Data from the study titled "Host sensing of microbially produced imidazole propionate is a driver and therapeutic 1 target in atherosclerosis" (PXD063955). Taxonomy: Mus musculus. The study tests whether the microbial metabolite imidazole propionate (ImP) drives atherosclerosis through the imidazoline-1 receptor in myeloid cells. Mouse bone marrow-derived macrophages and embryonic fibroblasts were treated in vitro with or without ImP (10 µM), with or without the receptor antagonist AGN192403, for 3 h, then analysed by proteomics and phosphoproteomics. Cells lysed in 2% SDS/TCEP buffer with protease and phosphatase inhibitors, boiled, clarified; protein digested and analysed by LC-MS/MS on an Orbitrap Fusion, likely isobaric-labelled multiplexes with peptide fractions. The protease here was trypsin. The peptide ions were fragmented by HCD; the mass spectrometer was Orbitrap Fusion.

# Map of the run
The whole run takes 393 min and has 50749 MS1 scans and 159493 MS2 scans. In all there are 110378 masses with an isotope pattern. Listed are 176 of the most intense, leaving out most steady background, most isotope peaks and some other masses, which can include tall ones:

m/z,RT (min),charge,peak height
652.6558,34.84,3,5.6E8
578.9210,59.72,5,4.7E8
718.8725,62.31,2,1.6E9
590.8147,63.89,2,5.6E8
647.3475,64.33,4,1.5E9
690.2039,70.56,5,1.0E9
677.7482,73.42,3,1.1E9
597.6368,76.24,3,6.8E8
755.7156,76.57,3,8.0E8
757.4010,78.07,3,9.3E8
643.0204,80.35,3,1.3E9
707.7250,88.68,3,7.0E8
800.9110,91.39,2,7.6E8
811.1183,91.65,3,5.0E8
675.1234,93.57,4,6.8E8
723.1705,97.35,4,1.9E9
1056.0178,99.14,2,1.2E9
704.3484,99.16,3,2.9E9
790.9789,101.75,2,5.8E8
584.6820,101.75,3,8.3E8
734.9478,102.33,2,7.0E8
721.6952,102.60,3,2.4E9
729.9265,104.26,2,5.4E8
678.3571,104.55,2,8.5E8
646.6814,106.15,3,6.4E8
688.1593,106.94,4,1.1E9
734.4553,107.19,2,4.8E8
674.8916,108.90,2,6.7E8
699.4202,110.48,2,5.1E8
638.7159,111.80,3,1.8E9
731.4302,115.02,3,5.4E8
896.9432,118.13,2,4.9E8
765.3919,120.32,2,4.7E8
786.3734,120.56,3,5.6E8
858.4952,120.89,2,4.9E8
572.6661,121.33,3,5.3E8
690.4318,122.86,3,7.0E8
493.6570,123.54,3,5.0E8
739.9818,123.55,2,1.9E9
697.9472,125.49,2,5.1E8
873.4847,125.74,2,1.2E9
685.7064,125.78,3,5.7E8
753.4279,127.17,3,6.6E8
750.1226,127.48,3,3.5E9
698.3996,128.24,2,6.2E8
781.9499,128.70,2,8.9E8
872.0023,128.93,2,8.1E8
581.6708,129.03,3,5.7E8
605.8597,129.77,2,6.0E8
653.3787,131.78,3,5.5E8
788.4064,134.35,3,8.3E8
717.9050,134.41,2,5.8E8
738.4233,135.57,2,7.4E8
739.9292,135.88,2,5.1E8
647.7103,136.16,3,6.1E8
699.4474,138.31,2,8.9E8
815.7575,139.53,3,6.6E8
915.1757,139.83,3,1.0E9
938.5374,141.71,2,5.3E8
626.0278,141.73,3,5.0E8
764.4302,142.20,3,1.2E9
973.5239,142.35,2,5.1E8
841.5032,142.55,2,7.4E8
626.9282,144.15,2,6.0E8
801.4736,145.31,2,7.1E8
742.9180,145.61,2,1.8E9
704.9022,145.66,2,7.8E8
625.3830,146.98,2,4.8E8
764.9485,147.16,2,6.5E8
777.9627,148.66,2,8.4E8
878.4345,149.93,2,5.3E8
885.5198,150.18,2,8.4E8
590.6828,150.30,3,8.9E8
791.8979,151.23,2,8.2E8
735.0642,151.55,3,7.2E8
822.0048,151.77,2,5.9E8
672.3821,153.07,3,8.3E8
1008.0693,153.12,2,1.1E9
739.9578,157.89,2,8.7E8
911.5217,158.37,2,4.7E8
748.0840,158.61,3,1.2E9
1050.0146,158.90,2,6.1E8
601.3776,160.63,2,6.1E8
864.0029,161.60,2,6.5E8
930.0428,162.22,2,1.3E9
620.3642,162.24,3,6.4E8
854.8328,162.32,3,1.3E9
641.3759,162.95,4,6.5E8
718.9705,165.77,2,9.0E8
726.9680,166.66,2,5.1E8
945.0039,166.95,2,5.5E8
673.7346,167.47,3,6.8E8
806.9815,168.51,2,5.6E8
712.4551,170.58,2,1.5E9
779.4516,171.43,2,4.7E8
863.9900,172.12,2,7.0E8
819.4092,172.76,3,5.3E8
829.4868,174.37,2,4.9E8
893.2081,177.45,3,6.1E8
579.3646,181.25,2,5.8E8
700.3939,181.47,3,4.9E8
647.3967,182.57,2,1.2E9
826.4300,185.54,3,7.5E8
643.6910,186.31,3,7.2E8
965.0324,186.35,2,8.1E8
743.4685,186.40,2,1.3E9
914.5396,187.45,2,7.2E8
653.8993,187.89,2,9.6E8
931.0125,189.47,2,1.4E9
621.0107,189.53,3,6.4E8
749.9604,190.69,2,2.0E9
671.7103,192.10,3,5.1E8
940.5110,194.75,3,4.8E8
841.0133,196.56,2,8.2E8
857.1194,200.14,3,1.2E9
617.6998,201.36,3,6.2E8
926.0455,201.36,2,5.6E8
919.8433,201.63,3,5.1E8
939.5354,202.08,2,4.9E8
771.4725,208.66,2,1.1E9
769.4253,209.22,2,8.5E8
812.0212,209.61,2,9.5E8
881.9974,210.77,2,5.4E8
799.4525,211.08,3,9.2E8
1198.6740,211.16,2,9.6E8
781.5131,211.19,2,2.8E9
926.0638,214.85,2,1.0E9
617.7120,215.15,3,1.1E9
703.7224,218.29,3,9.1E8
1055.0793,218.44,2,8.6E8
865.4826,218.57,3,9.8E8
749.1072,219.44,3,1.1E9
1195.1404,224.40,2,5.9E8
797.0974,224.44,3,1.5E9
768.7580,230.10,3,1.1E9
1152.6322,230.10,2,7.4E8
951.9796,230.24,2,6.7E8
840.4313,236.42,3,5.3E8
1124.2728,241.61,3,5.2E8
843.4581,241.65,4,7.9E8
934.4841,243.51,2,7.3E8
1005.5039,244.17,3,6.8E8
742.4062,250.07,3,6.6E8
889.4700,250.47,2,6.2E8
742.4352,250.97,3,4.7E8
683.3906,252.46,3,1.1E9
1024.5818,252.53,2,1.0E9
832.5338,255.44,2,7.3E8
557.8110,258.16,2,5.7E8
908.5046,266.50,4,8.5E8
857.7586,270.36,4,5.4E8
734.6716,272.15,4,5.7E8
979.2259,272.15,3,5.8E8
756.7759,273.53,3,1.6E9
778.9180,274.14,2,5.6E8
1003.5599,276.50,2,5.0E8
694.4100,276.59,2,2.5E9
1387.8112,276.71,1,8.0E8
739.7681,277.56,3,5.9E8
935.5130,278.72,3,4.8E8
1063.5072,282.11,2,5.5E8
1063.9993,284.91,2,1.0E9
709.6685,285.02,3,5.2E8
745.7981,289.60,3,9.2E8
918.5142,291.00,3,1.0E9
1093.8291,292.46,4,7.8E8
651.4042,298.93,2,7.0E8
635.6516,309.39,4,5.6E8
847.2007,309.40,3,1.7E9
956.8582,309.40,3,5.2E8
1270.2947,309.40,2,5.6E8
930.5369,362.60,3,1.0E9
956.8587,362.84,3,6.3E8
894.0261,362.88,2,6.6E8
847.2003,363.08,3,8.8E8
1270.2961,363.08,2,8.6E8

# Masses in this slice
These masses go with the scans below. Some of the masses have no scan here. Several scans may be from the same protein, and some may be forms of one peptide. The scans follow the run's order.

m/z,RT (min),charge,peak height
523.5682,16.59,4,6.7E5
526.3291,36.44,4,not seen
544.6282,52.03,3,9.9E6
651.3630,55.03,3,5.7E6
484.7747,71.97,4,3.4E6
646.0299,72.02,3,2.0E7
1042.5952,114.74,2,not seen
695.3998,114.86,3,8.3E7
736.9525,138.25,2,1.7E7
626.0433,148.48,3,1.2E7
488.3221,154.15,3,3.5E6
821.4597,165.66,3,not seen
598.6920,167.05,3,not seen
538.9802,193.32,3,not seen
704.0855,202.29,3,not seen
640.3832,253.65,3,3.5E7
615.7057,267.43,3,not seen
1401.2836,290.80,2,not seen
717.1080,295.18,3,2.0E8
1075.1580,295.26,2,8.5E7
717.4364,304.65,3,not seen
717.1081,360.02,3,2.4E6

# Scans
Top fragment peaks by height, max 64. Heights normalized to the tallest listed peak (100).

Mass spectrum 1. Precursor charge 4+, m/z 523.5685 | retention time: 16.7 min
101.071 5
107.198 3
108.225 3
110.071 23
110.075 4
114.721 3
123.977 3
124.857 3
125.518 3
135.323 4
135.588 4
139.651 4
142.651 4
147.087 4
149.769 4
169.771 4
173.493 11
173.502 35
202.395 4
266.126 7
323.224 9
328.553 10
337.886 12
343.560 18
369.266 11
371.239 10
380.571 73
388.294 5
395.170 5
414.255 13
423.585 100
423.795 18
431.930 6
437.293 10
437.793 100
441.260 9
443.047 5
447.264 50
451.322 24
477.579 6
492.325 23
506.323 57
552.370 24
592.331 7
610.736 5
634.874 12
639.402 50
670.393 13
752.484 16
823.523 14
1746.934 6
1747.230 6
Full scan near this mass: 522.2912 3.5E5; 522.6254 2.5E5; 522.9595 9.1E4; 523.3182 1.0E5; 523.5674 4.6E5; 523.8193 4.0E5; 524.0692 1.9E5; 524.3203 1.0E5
Annotation: 451.322 y1 | 552.370 y2 | 639.402 y3 | 752.484 y4 | 823.523 y5 | 369.266 b1^2 | 437.793 b2^2 | 506.323 b3^2 | 337.886 b3^3 | 380.571 b4^3 | 634.874 b5^2 | 423.585 b5^3 | 670.393 b6^2 | 447.264 b6^3 | 266.126 int HQ | 395.170 int HQE | 101.071 imm Q | 110.071 imm H
Peptide call: (+304.21)-K(+304.21)HHQEALSTK(+304.21)
Estimated confidence: 0.99

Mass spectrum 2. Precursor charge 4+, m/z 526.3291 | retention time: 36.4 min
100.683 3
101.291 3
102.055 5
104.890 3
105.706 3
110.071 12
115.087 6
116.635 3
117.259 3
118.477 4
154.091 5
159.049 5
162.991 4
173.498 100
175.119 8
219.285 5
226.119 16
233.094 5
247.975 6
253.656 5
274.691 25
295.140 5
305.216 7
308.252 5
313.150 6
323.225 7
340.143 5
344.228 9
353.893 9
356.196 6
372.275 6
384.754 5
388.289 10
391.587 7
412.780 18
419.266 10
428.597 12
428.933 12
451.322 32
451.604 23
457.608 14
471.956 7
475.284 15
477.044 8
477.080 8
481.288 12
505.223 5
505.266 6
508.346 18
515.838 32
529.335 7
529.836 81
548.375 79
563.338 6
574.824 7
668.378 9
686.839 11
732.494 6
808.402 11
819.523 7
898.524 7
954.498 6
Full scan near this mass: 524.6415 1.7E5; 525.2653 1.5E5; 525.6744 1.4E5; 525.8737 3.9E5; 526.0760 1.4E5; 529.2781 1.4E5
Annotation: 451.322 y1 | 548.375 y2 | 274.691 y2^2 | 732.494 y4 | 819.523 y5 | 412.780 b2^2 | 529.836 b4^2 | 428.597 b6^3 | 457.608 b7^3 | 481.288 b8^3 | 295.140 int PQS-H2O | 313.150 int PQS | 110.071 imm H | 305.216 whole tag | 428.933 b6^3 M+1
Peptide call: (+304.21)-K(+304.21)SPHPQSALPK(+304.21)
Estimated confidence: 0.98

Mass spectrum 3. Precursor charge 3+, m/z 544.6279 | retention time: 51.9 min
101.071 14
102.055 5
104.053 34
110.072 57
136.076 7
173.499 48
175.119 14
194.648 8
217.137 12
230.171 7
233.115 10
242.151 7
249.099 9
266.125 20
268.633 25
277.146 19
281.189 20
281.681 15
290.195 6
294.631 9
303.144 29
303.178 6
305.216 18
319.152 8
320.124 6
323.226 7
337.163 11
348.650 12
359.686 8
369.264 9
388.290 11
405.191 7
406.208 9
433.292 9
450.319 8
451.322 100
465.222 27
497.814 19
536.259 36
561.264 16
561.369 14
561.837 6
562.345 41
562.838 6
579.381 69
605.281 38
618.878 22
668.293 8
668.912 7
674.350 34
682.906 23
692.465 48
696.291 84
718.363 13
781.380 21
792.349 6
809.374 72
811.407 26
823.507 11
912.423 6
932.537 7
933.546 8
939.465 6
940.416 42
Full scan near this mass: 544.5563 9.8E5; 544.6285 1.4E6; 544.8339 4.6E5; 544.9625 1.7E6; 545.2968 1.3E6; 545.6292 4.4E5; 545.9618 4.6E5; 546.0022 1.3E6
Annotation: 451.322 y1 | 579.381 y2 | 290.195 y2^2 | 692.465 y3 | 823.507 y4 | 266.125 b2 | 337.163 b3 | 465.222 b4 | 233.115 b4^2 | 536.259 b5 | 268.633 b5^2 | 696.291 b6 | 348.650 b6^2 | 809.374 b7 | 405.191 b7^2 | 940.416 b8 | 561.369 y2-H2O | 281.681 y2-NH3^2 | 249.099 b2-NH3 | 319.152 b3-H2O | 792.349 b7-NH3 | 668.293 a6 | 781.380 a7 | 912.423 a8 | 242.151 int LQ | 101.071 imm Q | 104.053 imm M | 110.072 imm H | 305.216 whole tag
Peptide call: HQAQAC(+57.02)LMLQK(+304.21)
Estimated confidence: 0.99

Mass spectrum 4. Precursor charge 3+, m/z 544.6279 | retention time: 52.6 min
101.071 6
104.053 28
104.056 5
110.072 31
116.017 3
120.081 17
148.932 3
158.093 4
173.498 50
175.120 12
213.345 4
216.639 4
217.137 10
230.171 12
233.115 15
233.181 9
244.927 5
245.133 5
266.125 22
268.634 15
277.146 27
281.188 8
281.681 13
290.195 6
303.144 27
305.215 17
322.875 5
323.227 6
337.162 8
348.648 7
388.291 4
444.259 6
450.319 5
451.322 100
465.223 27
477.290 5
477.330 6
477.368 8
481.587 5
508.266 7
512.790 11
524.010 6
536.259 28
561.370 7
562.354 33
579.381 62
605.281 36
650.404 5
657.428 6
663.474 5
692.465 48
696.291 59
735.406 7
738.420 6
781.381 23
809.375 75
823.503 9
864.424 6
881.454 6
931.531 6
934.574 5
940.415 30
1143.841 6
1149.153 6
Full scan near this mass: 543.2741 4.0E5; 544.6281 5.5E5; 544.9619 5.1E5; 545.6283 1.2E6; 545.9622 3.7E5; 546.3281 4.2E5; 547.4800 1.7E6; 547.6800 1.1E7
The same precursor as scan 3. Recurring here: that scan's b6^2, b7, b8, y1, y2, y2^2, y3 and y4.
Annotation: 451.322 y1 | 579.381 y2 | 290.195 y2^2 | 692.465 y3 | 823.503 y4 | 266.125 b2 | 337.162 b3 | 465.223 b4 | 233.115 b4^2 | 536.259 b5 | 268.634 b5^2 | 696.291 b6 | 348.648 b6^2 | 809.375 b7 | 940.415 b8 | 561.370 y2-H2O | 562.354 y2-NH3 | 281.681 y2-NH3^2 | 508.266 a5 | 781.381 a7 | 217.137 int LM-CO | 245.133 int LM | 101.071 imm Q | 104.053 imm M | 110.072 imm H | 305.215 whole tag
Peptide call: HQAQAC(+57.02)LMLQK(+304.21)
Estimated confidence: 0.99

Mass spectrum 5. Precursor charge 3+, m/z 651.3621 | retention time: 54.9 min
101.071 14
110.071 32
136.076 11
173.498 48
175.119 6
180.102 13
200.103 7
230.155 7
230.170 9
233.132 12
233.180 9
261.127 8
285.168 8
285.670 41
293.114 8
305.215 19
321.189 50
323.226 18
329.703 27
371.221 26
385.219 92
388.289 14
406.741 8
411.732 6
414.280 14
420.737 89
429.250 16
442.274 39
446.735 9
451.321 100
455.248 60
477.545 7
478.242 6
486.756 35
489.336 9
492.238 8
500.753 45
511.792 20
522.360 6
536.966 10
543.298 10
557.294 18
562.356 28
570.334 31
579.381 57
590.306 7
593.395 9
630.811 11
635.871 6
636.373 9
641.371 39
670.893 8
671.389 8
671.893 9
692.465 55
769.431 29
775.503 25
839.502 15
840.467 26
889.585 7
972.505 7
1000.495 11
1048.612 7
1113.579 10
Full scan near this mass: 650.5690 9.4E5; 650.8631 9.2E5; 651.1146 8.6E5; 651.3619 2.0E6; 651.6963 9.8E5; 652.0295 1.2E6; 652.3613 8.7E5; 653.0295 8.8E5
Compared with scan 3, this peptide measures about 320.20 Da heavier. Recurring here: scan 3's y1, y2 and y3.
Annotation: 451.321 y1 | 579.381 y2 | 692.465 y3 | 839.502 y4 | 442.274 b1 | 570.334 b2 | 285.670 b2^2 | 641.371 b3 | 321.189 b3^2 | 769.431 b4 | 385.219 b4^2 | 840.467 b5 | 420.737 b5^2 | 1000.495 b6 | 500.753 b6^2 | 1113.579 b7 | 557.294 b7^2 | 630.811 b8^2 | 562.356 y2-NH3 | 775.503 y4-CH4SO | 1048.612 y6-CH4SO | 411.732 b5-H2O^2 | 492.238 b6-NH3^2 | 414.280 a1 | 972.505 a6 | 200.103 int QA | 233.132 int LM(+15.99)-CO | 261.127 int LM(+15.99) | 101.071 imm Q | 110.071 imm H | 305.215 whole tag
Peptide call: (+304.21)-HQAQAC(+57.02)LM(+15.99)LQK(+304.21)
Estimated confidence: 0.99

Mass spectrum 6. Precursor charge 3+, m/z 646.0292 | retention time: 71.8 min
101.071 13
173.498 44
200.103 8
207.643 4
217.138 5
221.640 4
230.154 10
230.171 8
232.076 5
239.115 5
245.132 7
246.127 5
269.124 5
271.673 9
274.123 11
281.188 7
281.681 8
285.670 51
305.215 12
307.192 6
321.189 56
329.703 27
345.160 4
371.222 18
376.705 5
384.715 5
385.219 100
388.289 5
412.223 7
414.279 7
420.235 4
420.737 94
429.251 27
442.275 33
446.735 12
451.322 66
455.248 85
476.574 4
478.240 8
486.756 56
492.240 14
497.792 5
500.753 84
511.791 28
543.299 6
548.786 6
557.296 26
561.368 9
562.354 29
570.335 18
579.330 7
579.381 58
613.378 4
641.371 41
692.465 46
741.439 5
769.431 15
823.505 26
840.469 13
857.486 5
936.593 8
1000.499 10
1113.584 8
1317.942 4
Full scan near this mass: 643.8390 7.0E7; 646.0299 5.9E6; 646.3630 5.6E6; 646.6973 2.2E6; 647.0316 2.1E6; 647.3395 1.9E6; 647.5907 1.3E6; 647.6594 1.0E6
Against scan 3, this peptide measures about 304.20 Da heavier. Shared peaks include scan 3's y1, y2, y3 and y4. Shifted by that mass, divided by the ion's charge: that scan's b2 to 570.335, b3 to 641.371, b4 to 769.431, b4^2 to 385.219, b5 to 840.469.
Annotation: 451.322 y1 | 579.381 y2 | 692.465 y3 | 823.505 y4 | 936.593 y5 | 442.275 b1 | 221.640 b1^2 | 570.335 b2 | 285.670 b2^2 | 641.371 b3 | 321.189 b3^2 | 769.431 b4 | 385.219 b4^2 | 840.469 b5 | 420.737 b5^2 | 1000.499 b6 | 500.753 b6^2 | 1113.584 b7 | 557.296 b7^2 | 561.368 y2-H2O | 562.354 y2-NH3 | 281.681 y2-NH3^2 | 376.705 b4-NH3^2 | 412.223 b5-NH3^2 | 492.240 b6-NH3^2 | 548.786 b7-NH3^2 | 414.279 a1 | 613.378 a3 | 741.439 a4 | 200.103 int QA | 217.138 int LM-CO | 232.076 int AC(+57.02) | 245.132 int LM | 246.127 int C(+57.02)L-CO | 274.123 int C(+57.02)L | 345.160 int AC(+57.02)L | 101.071 imm Q | 305.215 whole tag
Peptide call: (+304.21)-HQAQAC(+57.02)LMLQK(+304.21)
Estimated confidence: 0.99

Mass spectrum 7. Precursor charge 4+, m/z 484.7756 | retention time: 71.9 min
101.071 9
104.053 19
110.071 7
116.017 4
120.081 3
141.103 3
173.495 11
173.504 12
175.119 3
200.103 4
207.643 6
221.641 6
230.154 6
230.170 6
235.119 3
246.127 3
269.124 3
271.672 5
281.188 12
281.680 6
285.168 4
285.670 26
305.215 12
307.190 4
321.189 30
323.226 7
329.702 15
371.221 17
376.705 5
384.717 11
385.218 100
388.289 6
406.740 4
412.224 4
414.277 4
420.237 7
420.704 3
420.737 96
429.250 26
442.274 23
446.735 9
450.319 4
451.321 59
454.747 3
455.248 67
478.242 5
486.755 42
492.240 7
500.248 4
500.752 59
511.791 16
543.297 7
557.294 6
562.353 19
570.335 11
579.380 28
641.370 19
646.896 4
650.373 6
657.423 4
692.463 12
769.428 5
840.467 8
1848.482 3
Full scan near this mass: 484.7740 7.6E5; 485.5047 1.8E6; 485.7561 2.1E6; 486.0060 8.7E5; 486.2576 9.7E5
Same neutral mass as scan 6, at another charge and at about the same time. The peaks in common include scan 6's b4^2, b5, b5^2, b6^2, b7^2, y1, y2 and y3.
Annotation: 451.321 y1 | 579.380 y2 | 692.463 y3 | 442.274 b1 | 221.641 b1^2 | 570.335 b2 | 285.670 b2^2 | 641.370 b3 | 321.189 b3^2 | 769.428 b4 | 385.218 b4^2 | 840.467 b5 | 420.737 b5^2 | 500.752 b6^2 | 557.294 b7^2 | 562.353 y2-NH3 | 281.680 y2-NH3^2 | 376.705 b4-NH3^2 | 412.224 b5-NH3^2 | 492.240 b6-NH3^2 | 414.277 a1 | 200.103 int QA | 101.071 imm Q | 104.053 imm M | 110.071 imm H | 305.215 whole tag
Peptide call: (+304.21)-HQAQAC(+57.02)LMLQK(+304.21)
Estimated confidence: 0.99

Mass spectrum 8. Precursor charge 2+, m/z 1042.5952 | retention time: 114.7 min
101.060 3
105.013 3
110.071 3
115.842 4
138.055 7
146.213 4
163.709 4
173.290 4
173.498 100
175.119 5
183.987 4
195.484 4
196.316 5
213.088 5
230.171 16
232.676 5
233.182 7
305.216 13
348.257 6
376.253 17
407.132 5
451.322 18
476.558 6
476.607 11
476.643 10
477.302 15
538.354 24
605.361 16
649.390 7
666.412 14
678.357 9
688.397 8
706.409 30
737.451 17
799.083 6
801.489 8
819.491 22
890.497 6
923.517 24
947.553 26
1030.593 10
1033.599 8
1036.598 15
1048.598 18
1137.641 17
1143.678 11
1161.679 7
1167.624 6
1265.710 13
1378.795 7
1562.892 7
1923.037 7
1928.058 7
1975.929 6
Annotation: 451.322 y1 | 538.354 y2 | 666.412 y3 | 737.451 y4 | 923.517 y6 | 1036.598 y7 | 1137.641 y8 | 1265.710 y9 | 1378.795 y10 | 376.253 b1 | 477.302 b2 | 605.361 b3 | 706.409 b4 | 819.491 b5 | 947.553 b6 | 1048.598 b7 | 1161.679 b8 | 649.390 y3-NH3 | 688.397 b4-H2O | 801.489 b5-H2O | 1030.593 b7-H2O | 1143.678 b8-H2O | 348.257 a1 | 1033.599 precursor-H2O^2 | 305.216 whole tag
Peptide call: (+304.21)-ATQTLQTLGEAQSK(+304.21)
Estimated confidence: 0.99

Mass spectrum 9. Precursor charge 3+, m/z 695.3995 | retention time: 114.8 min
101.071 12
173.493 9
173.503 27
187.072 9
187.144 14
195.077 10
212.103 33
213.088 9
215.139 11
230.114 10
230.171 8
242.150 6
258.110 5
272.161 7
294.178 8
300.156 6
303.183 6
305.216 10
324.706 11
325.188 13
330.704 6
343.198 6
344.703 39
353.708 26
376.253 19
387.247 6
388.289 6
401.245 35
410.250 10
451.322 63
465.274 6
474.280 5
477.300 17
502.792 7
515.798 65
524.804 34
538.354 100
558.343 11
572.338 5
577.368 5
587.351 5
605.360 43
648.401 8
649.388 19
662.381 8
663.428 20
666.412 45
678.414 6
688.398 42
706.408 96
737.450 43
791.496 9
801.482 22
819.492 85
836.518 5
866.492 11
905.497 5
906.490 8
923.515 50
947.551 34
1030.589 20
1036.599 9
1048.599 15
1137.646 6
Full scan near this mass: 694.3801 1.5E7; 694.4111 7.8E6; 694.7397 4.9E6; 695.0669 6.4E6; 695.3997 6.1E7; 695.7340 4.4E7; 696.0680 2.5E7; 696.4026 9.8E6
The same neutral mass as scan 8, in a different charge state and at about the same time. The peaks in common include scan 8's b7, y1, y2, y3, y4, y6, y7 and y8.
Annotation: 451.322 y1 | 538.354 y2 | 666.412 y3 | 737.450 y4 | 866.492 y5 | 923.515 y6 | 1036.599 y7 | 1137.646 y8 | 376.253 b1 | 477.300 b2 | 605.360 b3 | 706.408 b4 | 819.492 b5 | 947.551 b6 | 1048.599 b7 | 648.401 y3-H2O | 649.388 y3-NH3 | 324.706 y3-H2O^2 | 905.497 y6-H2O | 906.490 y6-NH3 | 587.351 b3-H2O | 688.398 b4-H2O | 801.482 b5-H2O | 1030.589 b7-H2O | 577.368 a3 | 678.414 a4 | 791.496 a5 | 187.072 int GE | 187.144 int TL-CO | 212.103 int TQ-H2O | 215.139 int TL | 230.114 int TQ | 242.150 int LQ | 258.110 int GEA | 272.161 int TLG | 300.156 int LGE | 325.188 int QTL-H2O | 343.198 int QTL | 101.071 imm Q | 305.216 whole tag
Peptide call: (+304.21)-ATQTLQTLGEAQSK(+304.21)
Estimated confidence: 0.99

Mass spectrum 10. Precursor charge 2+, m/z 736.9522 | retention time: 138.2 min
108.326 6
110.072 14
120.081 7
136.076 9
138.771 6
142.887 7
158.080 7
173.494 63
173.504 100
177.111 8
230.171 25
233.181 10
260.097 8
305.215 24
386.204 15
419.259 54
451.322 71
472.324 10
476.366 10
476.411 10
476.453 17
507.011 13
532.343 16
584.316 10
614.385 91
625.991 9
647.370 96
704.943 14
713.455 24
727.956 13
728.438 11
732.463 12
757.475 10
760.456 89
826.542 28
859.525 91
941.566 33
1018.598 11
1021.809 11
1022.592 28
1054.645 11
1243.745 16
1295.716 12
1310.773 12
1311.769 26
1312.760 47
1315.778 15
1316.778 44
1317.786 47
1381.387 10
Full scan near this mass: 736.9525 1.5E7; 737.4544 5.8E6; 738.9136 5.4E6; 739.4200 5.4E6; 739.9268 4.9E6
Annotation: 451.322 y1 | 614.385 y2 | 713.455 y3 | 826.542 y4 | 941.566 y5 | 1054.645 y6 | 419.259 b1 | 532.343 b2 | 647.370 b3 | 760.456 b4 | 859.525 b5 | 1022.592 b6 | 732.463 a4 | 727.956 precursor-H2O^2 | 728.438 precursor-NH3^2 | 136.076 imm Y | 305.215 whole tag
Peptide call: (+304.21)-NIDLVYK(+304.21)
Estimated confidence: 0.99

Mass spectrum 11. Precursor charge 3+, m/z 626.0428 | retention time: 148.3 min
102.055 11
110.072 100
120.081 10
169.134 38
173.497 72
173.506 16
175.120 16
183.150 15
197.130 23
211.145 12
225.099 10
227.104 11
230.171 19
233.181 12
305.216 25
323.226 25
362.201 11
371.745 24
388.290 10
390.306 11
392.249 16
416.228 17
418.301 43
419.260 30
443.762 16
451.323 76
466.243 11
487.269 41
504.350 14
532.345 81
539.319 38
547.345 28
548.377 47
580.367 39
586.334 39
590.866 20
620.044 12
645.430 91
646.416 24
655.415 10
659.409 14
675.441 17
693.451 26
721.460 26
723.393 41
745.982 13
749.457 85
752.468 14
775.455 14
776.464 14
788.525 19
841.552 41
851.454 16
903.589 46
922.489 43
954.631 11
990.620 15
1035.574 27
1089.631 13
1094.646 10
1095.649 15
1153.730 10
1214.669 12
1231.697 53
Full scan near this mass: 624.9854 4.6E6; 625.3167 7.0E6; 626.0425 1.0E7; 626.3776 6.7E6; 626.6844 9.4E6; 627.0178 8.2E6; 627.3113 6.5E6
Annotation: 175.120 y1 | 416.228 y4 | 487.269 y5 | 586.334 y6 | 723.393 y7 | 362.201 y7^2 | 851.454 y8 | 922.489 y9 | 1035.574 y10 | 1231.697 y12 | 419.260 b1 | 532.345 b2 | 645.430 b3 | 841.552 b5 | 954.631 b6 | 1153.730 b8 | 1214.669 y12-NH3 | 504.350 a2 | 620.044 precursor-H2O^3 | 169.134 int PV-CO | 183.150 int LP-CO | 197.130 int PV | 211.145 int LP | 110.072 imm H | 305.216 whole tag
Peptide call: (+304.21)-NLLPVLAQHVAGPSR
Estimated confidence: 0.99

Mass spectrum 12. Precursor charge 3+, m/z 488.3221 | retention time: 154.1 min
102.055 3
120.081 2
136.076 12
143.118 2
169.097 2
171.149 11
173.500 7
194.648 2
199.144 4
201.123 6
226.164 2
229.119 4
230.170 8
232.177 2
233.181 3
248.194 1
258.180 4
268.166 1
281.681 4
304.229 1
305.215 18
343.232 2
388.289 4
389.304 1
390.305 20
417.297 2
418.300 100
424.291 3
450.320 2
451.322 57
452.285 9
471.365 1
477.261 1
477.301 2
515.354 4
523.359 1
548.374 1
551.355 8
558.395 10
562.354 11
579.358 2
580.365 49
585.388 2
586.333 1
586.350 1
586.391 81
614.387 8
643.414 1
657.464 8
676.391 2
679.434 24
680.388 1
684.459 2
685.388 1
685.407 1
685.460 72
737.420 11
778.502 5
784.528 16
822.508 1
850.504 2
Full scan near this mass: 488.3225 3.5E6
Annotation: 451.322 y1 | 226.164 y1^2 | 580.365 y2 | 679.434 y3 | 778.502 y4 | 418.300 b1 | 515.354 b2 | 586.391 b3 | 685.460 b4 | 784.528 b5 | 562.354 y2-H2O | 281.681 y2-H2O^2 | 390.305 a1 | 558.395 a3 | 657.464 a4 | 169.097 int PA | 171.149 int VV-CO | 199.144 int VV | 201.123 int VE-CO | 229.119 int VE | 268.166 int PAV | 102.055 imm E | 305.215 whole tag
Peptide call: (+304.21)-IPAVVVEK(+304.21)
Estimated confidence: 0.99

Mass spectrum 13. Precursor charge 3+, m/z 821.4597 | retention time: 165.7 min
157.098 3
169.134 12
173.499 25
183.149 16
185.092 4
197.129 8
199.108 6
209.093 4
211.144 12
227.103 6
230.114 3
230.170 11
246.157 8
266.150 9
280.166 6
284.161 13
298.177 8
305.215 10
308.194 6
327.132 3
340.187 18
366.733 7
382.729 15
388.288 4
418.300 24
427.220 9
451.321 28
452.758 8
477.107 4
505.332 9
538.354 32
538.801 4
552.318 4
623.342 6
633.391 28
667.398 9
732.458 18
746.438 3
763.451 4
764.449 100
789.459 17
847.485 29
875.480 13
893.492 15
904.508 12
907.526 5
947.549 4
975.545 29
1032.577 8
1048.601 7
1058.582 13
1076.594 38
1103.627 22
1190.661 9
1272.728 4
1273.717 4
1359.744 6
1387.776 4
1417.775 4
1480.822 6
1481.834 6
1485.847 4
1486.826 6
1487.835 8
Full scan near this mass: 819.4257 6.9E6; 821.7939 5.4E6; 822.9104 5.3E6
Annotation: 451.321 y1 | 538.354 y2 | 667.398 y3 | 764.449 y4 | 382.729 y4^2 | 893.492 y5 | 1103.627 y7 | 552.318 y7^2 | 1190.661 y8 | 1487.835 y11 | 418.300 b1 | 505.332 b2 | 633.391 b3 | 732.458 b4 | 847.485 b5 | 904.508 b6 | 975.545 b7 | 1076.594 b8 | 1359.744 b11 | 746.438 y4-H2O | 875.480 y5-H2O | 1058.582 b8-H2O | 947.549 a7 | 1048.601 a8 | 157.098 int SP-CO | 169.134 int PV-CO | 183.149 int PI-CO | 185.092 int SP | 197.129 int PV | 199.108 int TP | 209.093 int EP-H2O | 211.144 int PI | 227.103 int EP | 230.114 int GAT | 266.150 int PVS-H2O | 280.166 int TPV-H2O | 284.161 int PVS | 298.177 int TPV | 340.187 int PIE | 427.220 int SPIE | 623.342 int PVSPIE | 305.215 whole tag
Peptide call: (+304.21)-LSQVN(+0.98)GATPVSPIEPESK(+304.21)
Estimated confidence: 0.99

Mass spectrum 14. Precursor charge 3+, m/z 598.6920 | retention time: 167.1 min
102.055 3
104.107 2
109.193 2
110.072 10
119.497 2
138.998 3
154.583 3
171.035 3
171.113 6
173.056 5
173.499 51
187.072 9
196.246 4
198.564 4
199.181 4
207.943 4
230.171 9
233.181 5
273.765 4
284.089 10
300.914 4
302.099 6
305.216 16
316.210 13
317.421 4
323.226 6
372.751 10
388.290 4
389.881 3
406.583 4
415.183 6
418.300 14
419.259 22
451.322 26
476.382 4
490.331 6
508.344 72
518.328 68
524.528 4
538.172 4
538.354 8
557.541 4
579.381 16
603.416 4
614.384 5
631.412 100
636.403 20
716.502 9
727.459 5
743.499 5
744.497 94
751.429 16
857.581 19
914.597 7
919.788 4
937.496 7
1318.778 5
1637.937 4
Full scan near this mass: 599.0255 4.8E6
Annotation: 451.322 y1 | 508.344 y2 | 579.381 y3 | 636.403 y4 | 751.429 y5 | 937.496 y7 | 419.259 b1 | 518.328 b2 | 631.412 b3 | 744.497 b4 | 857.581 b5 | 914.597 b6 | 614.384 b3-NH3 | 490.331 a2 | 603.416 a3 | 716.502 a4 | 171.113 int LG | 173.056 int DG | 187.072 int GE | 284.089 int GED-H2O | 302.099 int GED | 415.183 int LGED | 102.055 imm E | 305.216 whole tag
Peptide call: (+304.21)-NVLLLGEDGAGK(+304.21)
Estimated confidence: 0.99

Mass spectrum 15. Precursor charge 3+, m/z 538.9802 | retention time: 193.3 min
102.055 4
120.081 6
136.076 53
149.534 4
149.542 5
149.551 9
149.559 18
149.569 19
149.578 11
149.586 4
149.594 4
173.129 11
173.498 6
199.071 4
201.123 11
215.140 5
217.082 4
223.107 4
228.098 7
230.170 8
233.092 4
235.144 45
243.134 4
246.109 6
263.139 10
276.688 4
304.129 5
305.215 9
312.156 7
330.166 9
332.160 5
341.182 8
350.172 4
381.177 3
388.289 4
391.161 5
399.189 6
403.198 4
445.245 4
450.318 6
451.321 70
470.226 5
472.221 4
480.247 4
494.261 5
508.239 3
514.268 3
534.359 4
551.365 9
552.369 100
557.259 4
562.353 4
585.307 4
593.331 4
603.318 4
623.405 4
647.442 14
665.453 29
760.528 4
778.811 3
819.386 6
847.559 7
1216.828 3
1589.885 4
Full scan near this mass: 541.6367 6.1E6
Annotation: 451.321 y1 | 552.369 y2 | 276.688 y2^2 | 665.453 y3 | 263.139 b2 | 350.172 b3 | 508.239 b5 | 534.359 y2-H2O | 647.442 y3-H2O | 760.528 y4-H2O | 847.559 y5-H2O | 332.160 b3-H2O | 403.198 b4-H2O | 603.318 b6-H2O | 819.386 b8-H2O | 235.144 a2 | 480.247 a5 | 173.129 int SL-CO | 199.071 int ES-H2O | 201.123 int SL | 215.140 int LT | 217.082 int ES | 228.098 int SAS-H2O | 243.134 int LE | 246.109 int SAS | 312.156 int SLE-H2O | 330.166 int SLE | 102.055 imm E | 136.076 imm Y | 305.215 whole tag
Peptide call: VYSASLESLLTK(+304.21)
Estimated confidence: 0.99

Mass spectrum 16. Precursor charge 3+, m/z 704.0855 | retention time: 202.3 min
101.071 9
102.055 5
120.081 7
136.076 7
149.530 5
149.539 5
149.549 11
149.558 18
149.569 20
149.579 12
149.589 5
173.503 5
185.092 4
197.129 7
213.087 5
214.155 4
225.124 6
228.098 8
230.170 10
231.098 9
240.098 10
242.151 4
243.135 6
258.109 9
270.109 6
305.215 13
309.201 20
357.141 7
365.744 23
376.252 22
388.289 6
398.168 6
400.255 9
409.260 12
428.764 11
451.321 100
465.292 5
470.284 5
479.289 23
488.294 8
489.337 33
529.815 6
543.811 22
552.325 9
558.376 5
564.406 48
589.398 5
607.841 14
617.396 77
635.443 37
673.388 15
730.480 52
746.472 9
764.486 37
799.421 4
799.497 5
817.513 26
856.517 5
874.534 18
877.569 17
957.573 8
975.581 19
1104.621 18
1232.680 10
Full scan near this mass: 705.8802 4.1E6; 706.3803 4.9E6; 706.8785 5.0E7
Annotation: no ion series assigned
Peptide call: unassigned
Part of the spectrum fits: (+304.21)-AIQLSGTEQLEALK(+304.21) (3+, m/z 703.75): 451.321 y1 | 489.337 b2 | 564.406 y2 | 617.396 b3 | 635.443 y3 | 730.480 b4 | 764.486 y4 | 817.513 b5 | 874.534 b6 | 877.569 y5 | 975.581 b7 | 1104.621 b8 | 1232.680 b9

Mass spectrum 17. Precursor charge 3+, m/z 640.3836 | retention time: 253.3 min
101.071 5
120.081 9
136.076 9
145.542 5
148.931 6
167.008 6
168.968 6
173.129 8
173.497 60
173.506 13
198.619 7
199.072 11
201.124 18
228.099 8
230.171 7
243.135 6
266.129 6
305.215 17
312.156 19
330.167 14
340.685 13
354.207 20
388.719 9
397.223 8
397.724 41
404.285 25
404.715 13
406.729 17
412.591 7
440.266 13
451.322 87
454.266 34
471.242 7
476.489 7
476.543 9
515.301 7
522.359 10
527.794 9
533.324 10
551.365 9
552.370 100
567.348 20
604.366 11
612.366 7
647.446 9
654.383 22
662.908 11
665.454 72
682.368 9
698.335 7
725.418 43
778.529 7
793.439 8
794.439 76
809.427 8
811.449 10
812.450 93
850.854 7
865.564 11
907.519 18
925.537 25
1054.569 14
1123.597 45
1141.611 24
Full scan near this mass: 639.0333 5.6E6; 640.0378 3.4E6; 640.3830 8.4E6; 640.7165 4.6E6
Against scan 15, the neutral mass is about 304.21 Da heavier. The peaks in common include scan 15's y1, y2 and y3. Moved by the same mass: that scan's b2 to 567.348, b3 to 654.383, b5 to 812.450.
Annotation: 451.322 y1 | 552.370 y2 | 665.454 y3 | 865.564 y5 | 404.285 b1 | 567.348 b2 | 654.383 b3 | 725.418 b4 | 812.450 b5 | 925.537 b6 | 1054.569 b7 | 1141.611 b8 | 647.446 y3-H2O | 794.439 b5-H2O | 907.519 b6-H2O | 1123.597 b8-H2O | 173.129 int SL-CO | 201.124 int SL | 243.135 int LE | 312.156 int SLE-H2O | 330.167 int SLE | 136.076 imm Y | 305.215 whole tag
Peptide call: (+304.21)-VYSASLESLLTK(+304.21)
Estimated confidence: 0.99

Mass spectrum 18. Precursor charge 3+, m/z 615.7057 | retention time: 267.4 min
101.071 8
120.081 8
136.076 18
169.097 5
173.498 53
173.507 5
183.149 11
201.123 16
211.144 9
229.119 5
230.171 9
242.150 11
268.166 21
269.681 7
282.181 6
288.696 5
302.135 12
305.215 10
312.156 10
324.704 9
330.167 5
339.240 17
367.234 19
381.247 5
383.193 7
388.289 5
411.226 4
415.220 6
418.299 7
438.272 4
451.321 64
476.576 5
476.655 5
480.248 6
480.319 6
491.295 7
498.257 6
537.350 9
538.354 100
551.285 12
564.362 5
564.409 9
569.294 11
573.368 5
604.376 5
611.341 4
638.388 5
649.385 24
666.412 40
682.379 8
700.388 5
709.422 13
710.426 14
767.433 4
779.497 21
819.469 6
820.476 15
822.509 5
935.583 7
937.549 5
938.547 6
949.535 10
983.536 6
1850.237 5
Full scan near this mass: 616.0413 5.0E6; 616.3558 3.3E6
Annotation: 451.321 y1 | 538.354 y2 | 269.681 y2^2 | 666.412 y3 | 779.497 y4 | 935.583 y6 | 573.368 y8^2 | 201.123 b2 | 415.220 b4 | 700.388 b7 | 649.385 y3-NH3 | 324.704 y3-H2O^2 | 381.247 y4-H2O^2 | 564.362 y8-H2O^2 | 282.181 b3-H2O | 611.341 b6-H2O | 682.379 b7-H2O | 949.535 b10-H2O | 169.097 int AP | 183.149 int PL-CO | 211.144 int PL | 229.119 int DL | 242.150 int LQ | 268.166 int PLG | 302.135 int SVD | 312.156 int DLT-H2O | 330.167 int DLT | 367.234 int PLGV | 480.319 int PLGVL | 101.071 imm Q | 305.215 whole tag
Peptide call: LSVDLTAPLGVLQSK(+304.21)
Estimated confidence: 0.99

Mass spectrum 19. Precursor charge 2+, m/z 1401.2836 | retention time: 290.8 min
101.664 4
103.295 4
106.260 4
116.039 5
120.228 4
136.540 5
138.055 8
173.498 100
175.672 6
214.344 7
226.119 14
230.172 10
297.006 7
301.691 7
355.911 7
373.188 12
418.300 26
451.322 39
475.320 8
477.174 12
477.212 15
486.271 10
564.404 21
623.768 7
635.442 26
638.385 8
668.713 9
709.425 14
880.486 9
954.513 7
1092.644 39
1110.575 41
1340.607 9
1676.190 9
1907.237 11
Annotation: no ion series assigned
Peptide call: unidentified
Part of the spectrum fits: (+304.21)-LGYAGNTEPQFIIPSC(+57.02)IAIK(+304.21) (2+, m/z 1400.78): 451.322 y1 | 475.320 b2 | 564.404 y2 | 635.442 y3 | 638.385 b3 | 709.425 b4 | 880.486 b6 | 1092.644 y7 | 1110.575 b8

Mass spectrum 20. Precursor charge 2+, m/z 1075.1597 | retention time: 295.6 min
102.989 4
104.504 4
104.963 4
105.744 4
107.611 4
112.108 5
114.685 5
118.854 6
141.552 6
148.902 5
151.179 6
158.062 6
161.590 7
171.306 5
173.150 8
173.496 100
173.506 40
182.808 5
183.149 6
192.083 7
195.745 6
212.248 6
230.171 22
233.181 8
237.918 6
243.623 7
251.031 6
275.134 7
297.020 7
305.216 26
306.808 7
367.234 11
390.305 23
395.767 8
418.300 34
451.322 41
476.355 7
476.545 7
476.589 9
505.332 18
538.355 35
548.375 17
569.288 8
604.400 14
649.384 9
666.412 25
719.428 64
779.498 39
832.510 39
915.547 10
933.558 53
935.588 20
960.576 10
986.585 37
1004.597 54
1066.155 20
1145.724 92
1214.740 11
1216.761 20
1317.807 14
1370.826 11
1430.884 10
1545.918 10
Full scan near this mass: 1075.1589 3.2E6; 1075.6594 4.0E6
Against scan 18, the neutral mass is about 304.21 Da heavier. Shared peaks include that scan's y1, y2, y3, y4 and y6. Moved by the same mass: that scan's b2 to 505.332, b4 to 719.428, b7 to 1004.597.
Annotation: 451.322 y1 | 538.355 y2 | 666.412 y3 | 779.498 y4 | 935.588 y6 | 1145.724 y8 | 1216.761 y9 | 1317.807 y10 | 1430.884 y11 | 1545.918 y12 | 418.300 b1 | 505.332 b2 | 604.400 b3 | 719.428 b4 | 832.510 b5 | 933.558 b6 | 1004.597 b7 | 1214.740 b9 | 1370.826 b11 | 649.384 y3-NH3 | 915.547 b6-H2O | 986.585 b7-H2O | 390.305 a1 | 1066.155 precursor-H2O^2 | 367.234 int PLGV | 305.216 whole tag
Peptide call: (+304.21)-LSVDLTAPLGVLQSK(+304.21)
Estimated confidence: 0.99

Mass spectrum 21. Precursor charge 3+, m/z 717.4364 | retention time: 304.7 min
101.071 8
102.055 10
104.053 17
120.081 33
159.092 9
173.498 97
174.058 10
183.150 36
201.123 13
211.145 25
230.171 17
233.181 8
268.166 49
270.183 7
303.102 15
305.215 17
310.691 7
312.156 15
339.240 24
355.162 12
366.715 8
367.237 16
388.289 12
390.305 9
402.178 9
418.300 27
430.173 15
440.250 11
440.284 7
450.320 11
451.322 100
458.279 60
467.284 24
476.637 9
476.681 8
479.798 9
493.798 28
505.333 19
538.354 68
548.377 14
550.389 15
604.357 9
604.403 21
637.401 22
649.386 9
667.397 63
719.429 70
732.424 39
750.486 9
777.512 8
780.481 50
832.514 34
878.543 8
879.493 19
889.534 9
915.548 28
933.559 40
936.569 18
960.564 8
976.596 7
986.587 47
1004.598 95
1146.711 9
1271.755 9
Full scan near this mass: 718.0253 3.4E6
Compared with scan 20, the neutral mass is about 0.98 Da heavier. Shared peaks include scan 20's b2, b3, b4, b5, b6, b7, y1 and y2. Moved by the same mass: that scan's y3 to 667.397, y4 to 780.481, y6 to 936.569, y8 to 1146.711.
Annotation: 451.322 y1 | 538.354 y2 | 667.397 y3 | 780.481 y4 | 440.284 y5^2 | 936.569 y6 | 1146.711 y8 | 418.300 b1 | 505.333 b2 | 604.403 b3 | 719.429 b4 | 832.514 b5 | 933.559 b6 | 1004.598 b7 | 1271.755 b10 | 649.386 y3-H2O | 915.548 b6-H2O | 986.587 b7-H2O | 390.305 a1 | 183.150 int PL-CO | 211.145 int PL | 268.166 int PLG | 270.183 int LGV | 367.237 int PLGV | 305.215 whole tag
Peptide call: (+304.21)-LSVDLTAPLGVLQ(+0.98)SK(+304.21)
Estimated confidence: 0.99

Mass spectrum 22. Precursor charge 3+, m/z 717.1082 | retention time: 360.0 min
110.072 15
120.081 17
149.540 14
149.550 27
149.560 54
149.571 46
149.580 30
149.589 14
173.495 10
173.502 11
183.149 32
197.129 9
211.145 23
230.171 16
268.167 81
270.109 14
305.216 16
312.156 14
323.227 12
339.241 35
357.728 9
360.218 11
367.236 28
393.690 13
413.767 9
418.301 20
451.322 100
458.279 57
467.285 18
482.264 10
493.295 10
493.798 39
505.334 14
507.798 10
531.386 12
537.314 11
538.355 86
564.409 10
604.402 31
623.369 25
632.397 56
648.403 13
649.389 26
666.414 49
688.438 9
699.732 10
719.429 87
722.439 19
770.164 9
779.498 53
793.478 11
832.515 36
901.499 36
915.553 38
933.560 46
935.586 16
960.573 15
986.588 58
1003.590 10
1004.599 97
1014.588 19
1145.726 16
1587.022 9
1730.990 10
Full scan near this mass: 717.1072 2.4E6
Same neutral mass as scan 20, in a different charge state, but 64 min later. The peaks in common include scan 20's b6, b7, y1, y2, y3, y4, y6 and y8.
Annotation: 451.322 y1 | 538.355 y2 | 666.414 y3 | 779.498 y4 | 935.586 y6 | 1145.726 y8 | 418.301 b1 | 505.334 b2 | 604.402 b3 | 719.429 b4 | 832.515 b5 | 933.560 b6 | 1004.599 b7 | 648.403 y3-H2O | 649.389 y3-NH3 | 915.553 b6-H2O | 986.588 b7-H2O | 183.149 int PL-CO | 211.145 int PL | 268.167 int PLG | 367.236 int PLGV | 305.216 whole tag
Peptide call: (+304.21)-LSVDLTAPLGVLQSK(+304.21)
Estimated confidence: 0.99

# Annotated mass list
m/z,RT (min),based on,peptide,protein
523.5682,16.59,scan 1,(+304.21)-K(+304.21)HHQEALSTK(+304.21),Mybbp1a
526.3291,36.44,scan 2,(+304.21)-K(+304.21)SPHPQSALPK(+304.21),Mybbp1a
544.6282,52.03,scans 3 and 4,HQAQAC(+57.02)LMLQK(+304.21),Mybbp1a
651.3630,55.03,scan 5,(+304.21)-HQAQAC(+57.02)LM(+15.99)LQK(+304.21),Mybbp1a
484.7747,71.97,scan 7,(+304.21)-HQAQAC(+57.02)LMLQK(+304.21),Mybbp1a
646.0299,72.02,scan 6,(+304.21)-HQAQAC(+57.02)LMLQK(+304.21),Mybbp1a
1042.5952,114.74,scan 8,(+304.21)-ATQTLQTLGEAQSK(+304.21),Mybbp1a
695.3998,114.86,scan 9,(+304.21)-ATQTLQTLGEAQSK(+304.21),Mybbp1a
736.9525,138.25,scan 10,(+304.21)-NIDLVYK(+304.21),Dync1li1
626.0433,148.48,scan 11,(+304.21)-NLLPVLAQHVAGPSR,Mybbp1a
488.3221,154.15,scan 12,(+304.21)-IPAVVVEK(+304.21),Dync1li1
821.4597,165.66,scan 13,(+304.21)-LSQVN(+0.98)GATPVSPIEPESK(+304.21),Mybbp1a
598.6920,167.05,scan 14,(+304.21)-NVLLLGEDGAGK(+304.21),Dync1li1
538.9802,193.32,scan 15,VYSASLESLLTK(+304.21),Mybbp1a
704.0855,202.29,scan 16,not assigned,-
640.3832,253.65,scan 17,(+304.21)-VYSASLESLLTK(+304.21),Mybbp1a
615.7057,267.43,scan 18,LSVDLTAPLGVLQSK(+304.21),Mybbp1a
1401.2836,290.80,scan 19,not assigned,-
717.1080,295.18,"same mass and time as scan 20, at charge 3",(+304.21)-LSVDLTAPLGVLQSK(+304.21),Mybbp1a
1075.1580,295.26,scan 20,(+304.21)-LSVDLTAPLGVLQSK(+304.21),Mybbp1a
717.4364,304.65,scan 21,(+304.21)-LSVDLTAPLGVLQ(+0.98)SK(+304.21),Mybbp1a
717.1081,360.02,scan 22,(+304.21)-LSVDLTAPLGVLQSK(+304.21),Mybbp1a

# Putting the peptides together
- Scans 1, 2, 3, 4, 5, 6, 7, 8, 9, 11, 13, 15, 17, 18, 20, 21 and 22: 8 peptides of Myb-binding protein 1A (Mybbp1a, Q7TPV4). These scans cover residues 972-983, 1006-1020, 1023-1033, 1060-1073, 1098-1112, 1270-1297 and 1302-1312 of its 1344 residues.
- Scans 10, 12 and 14: 3 peptides of Cytoplasmic dynein 1 light intermediate chain 1 (Dync1li1, Q8R1Q8). These scans cover residues 69-80, 292-298 and 311-318 of its 523 residues.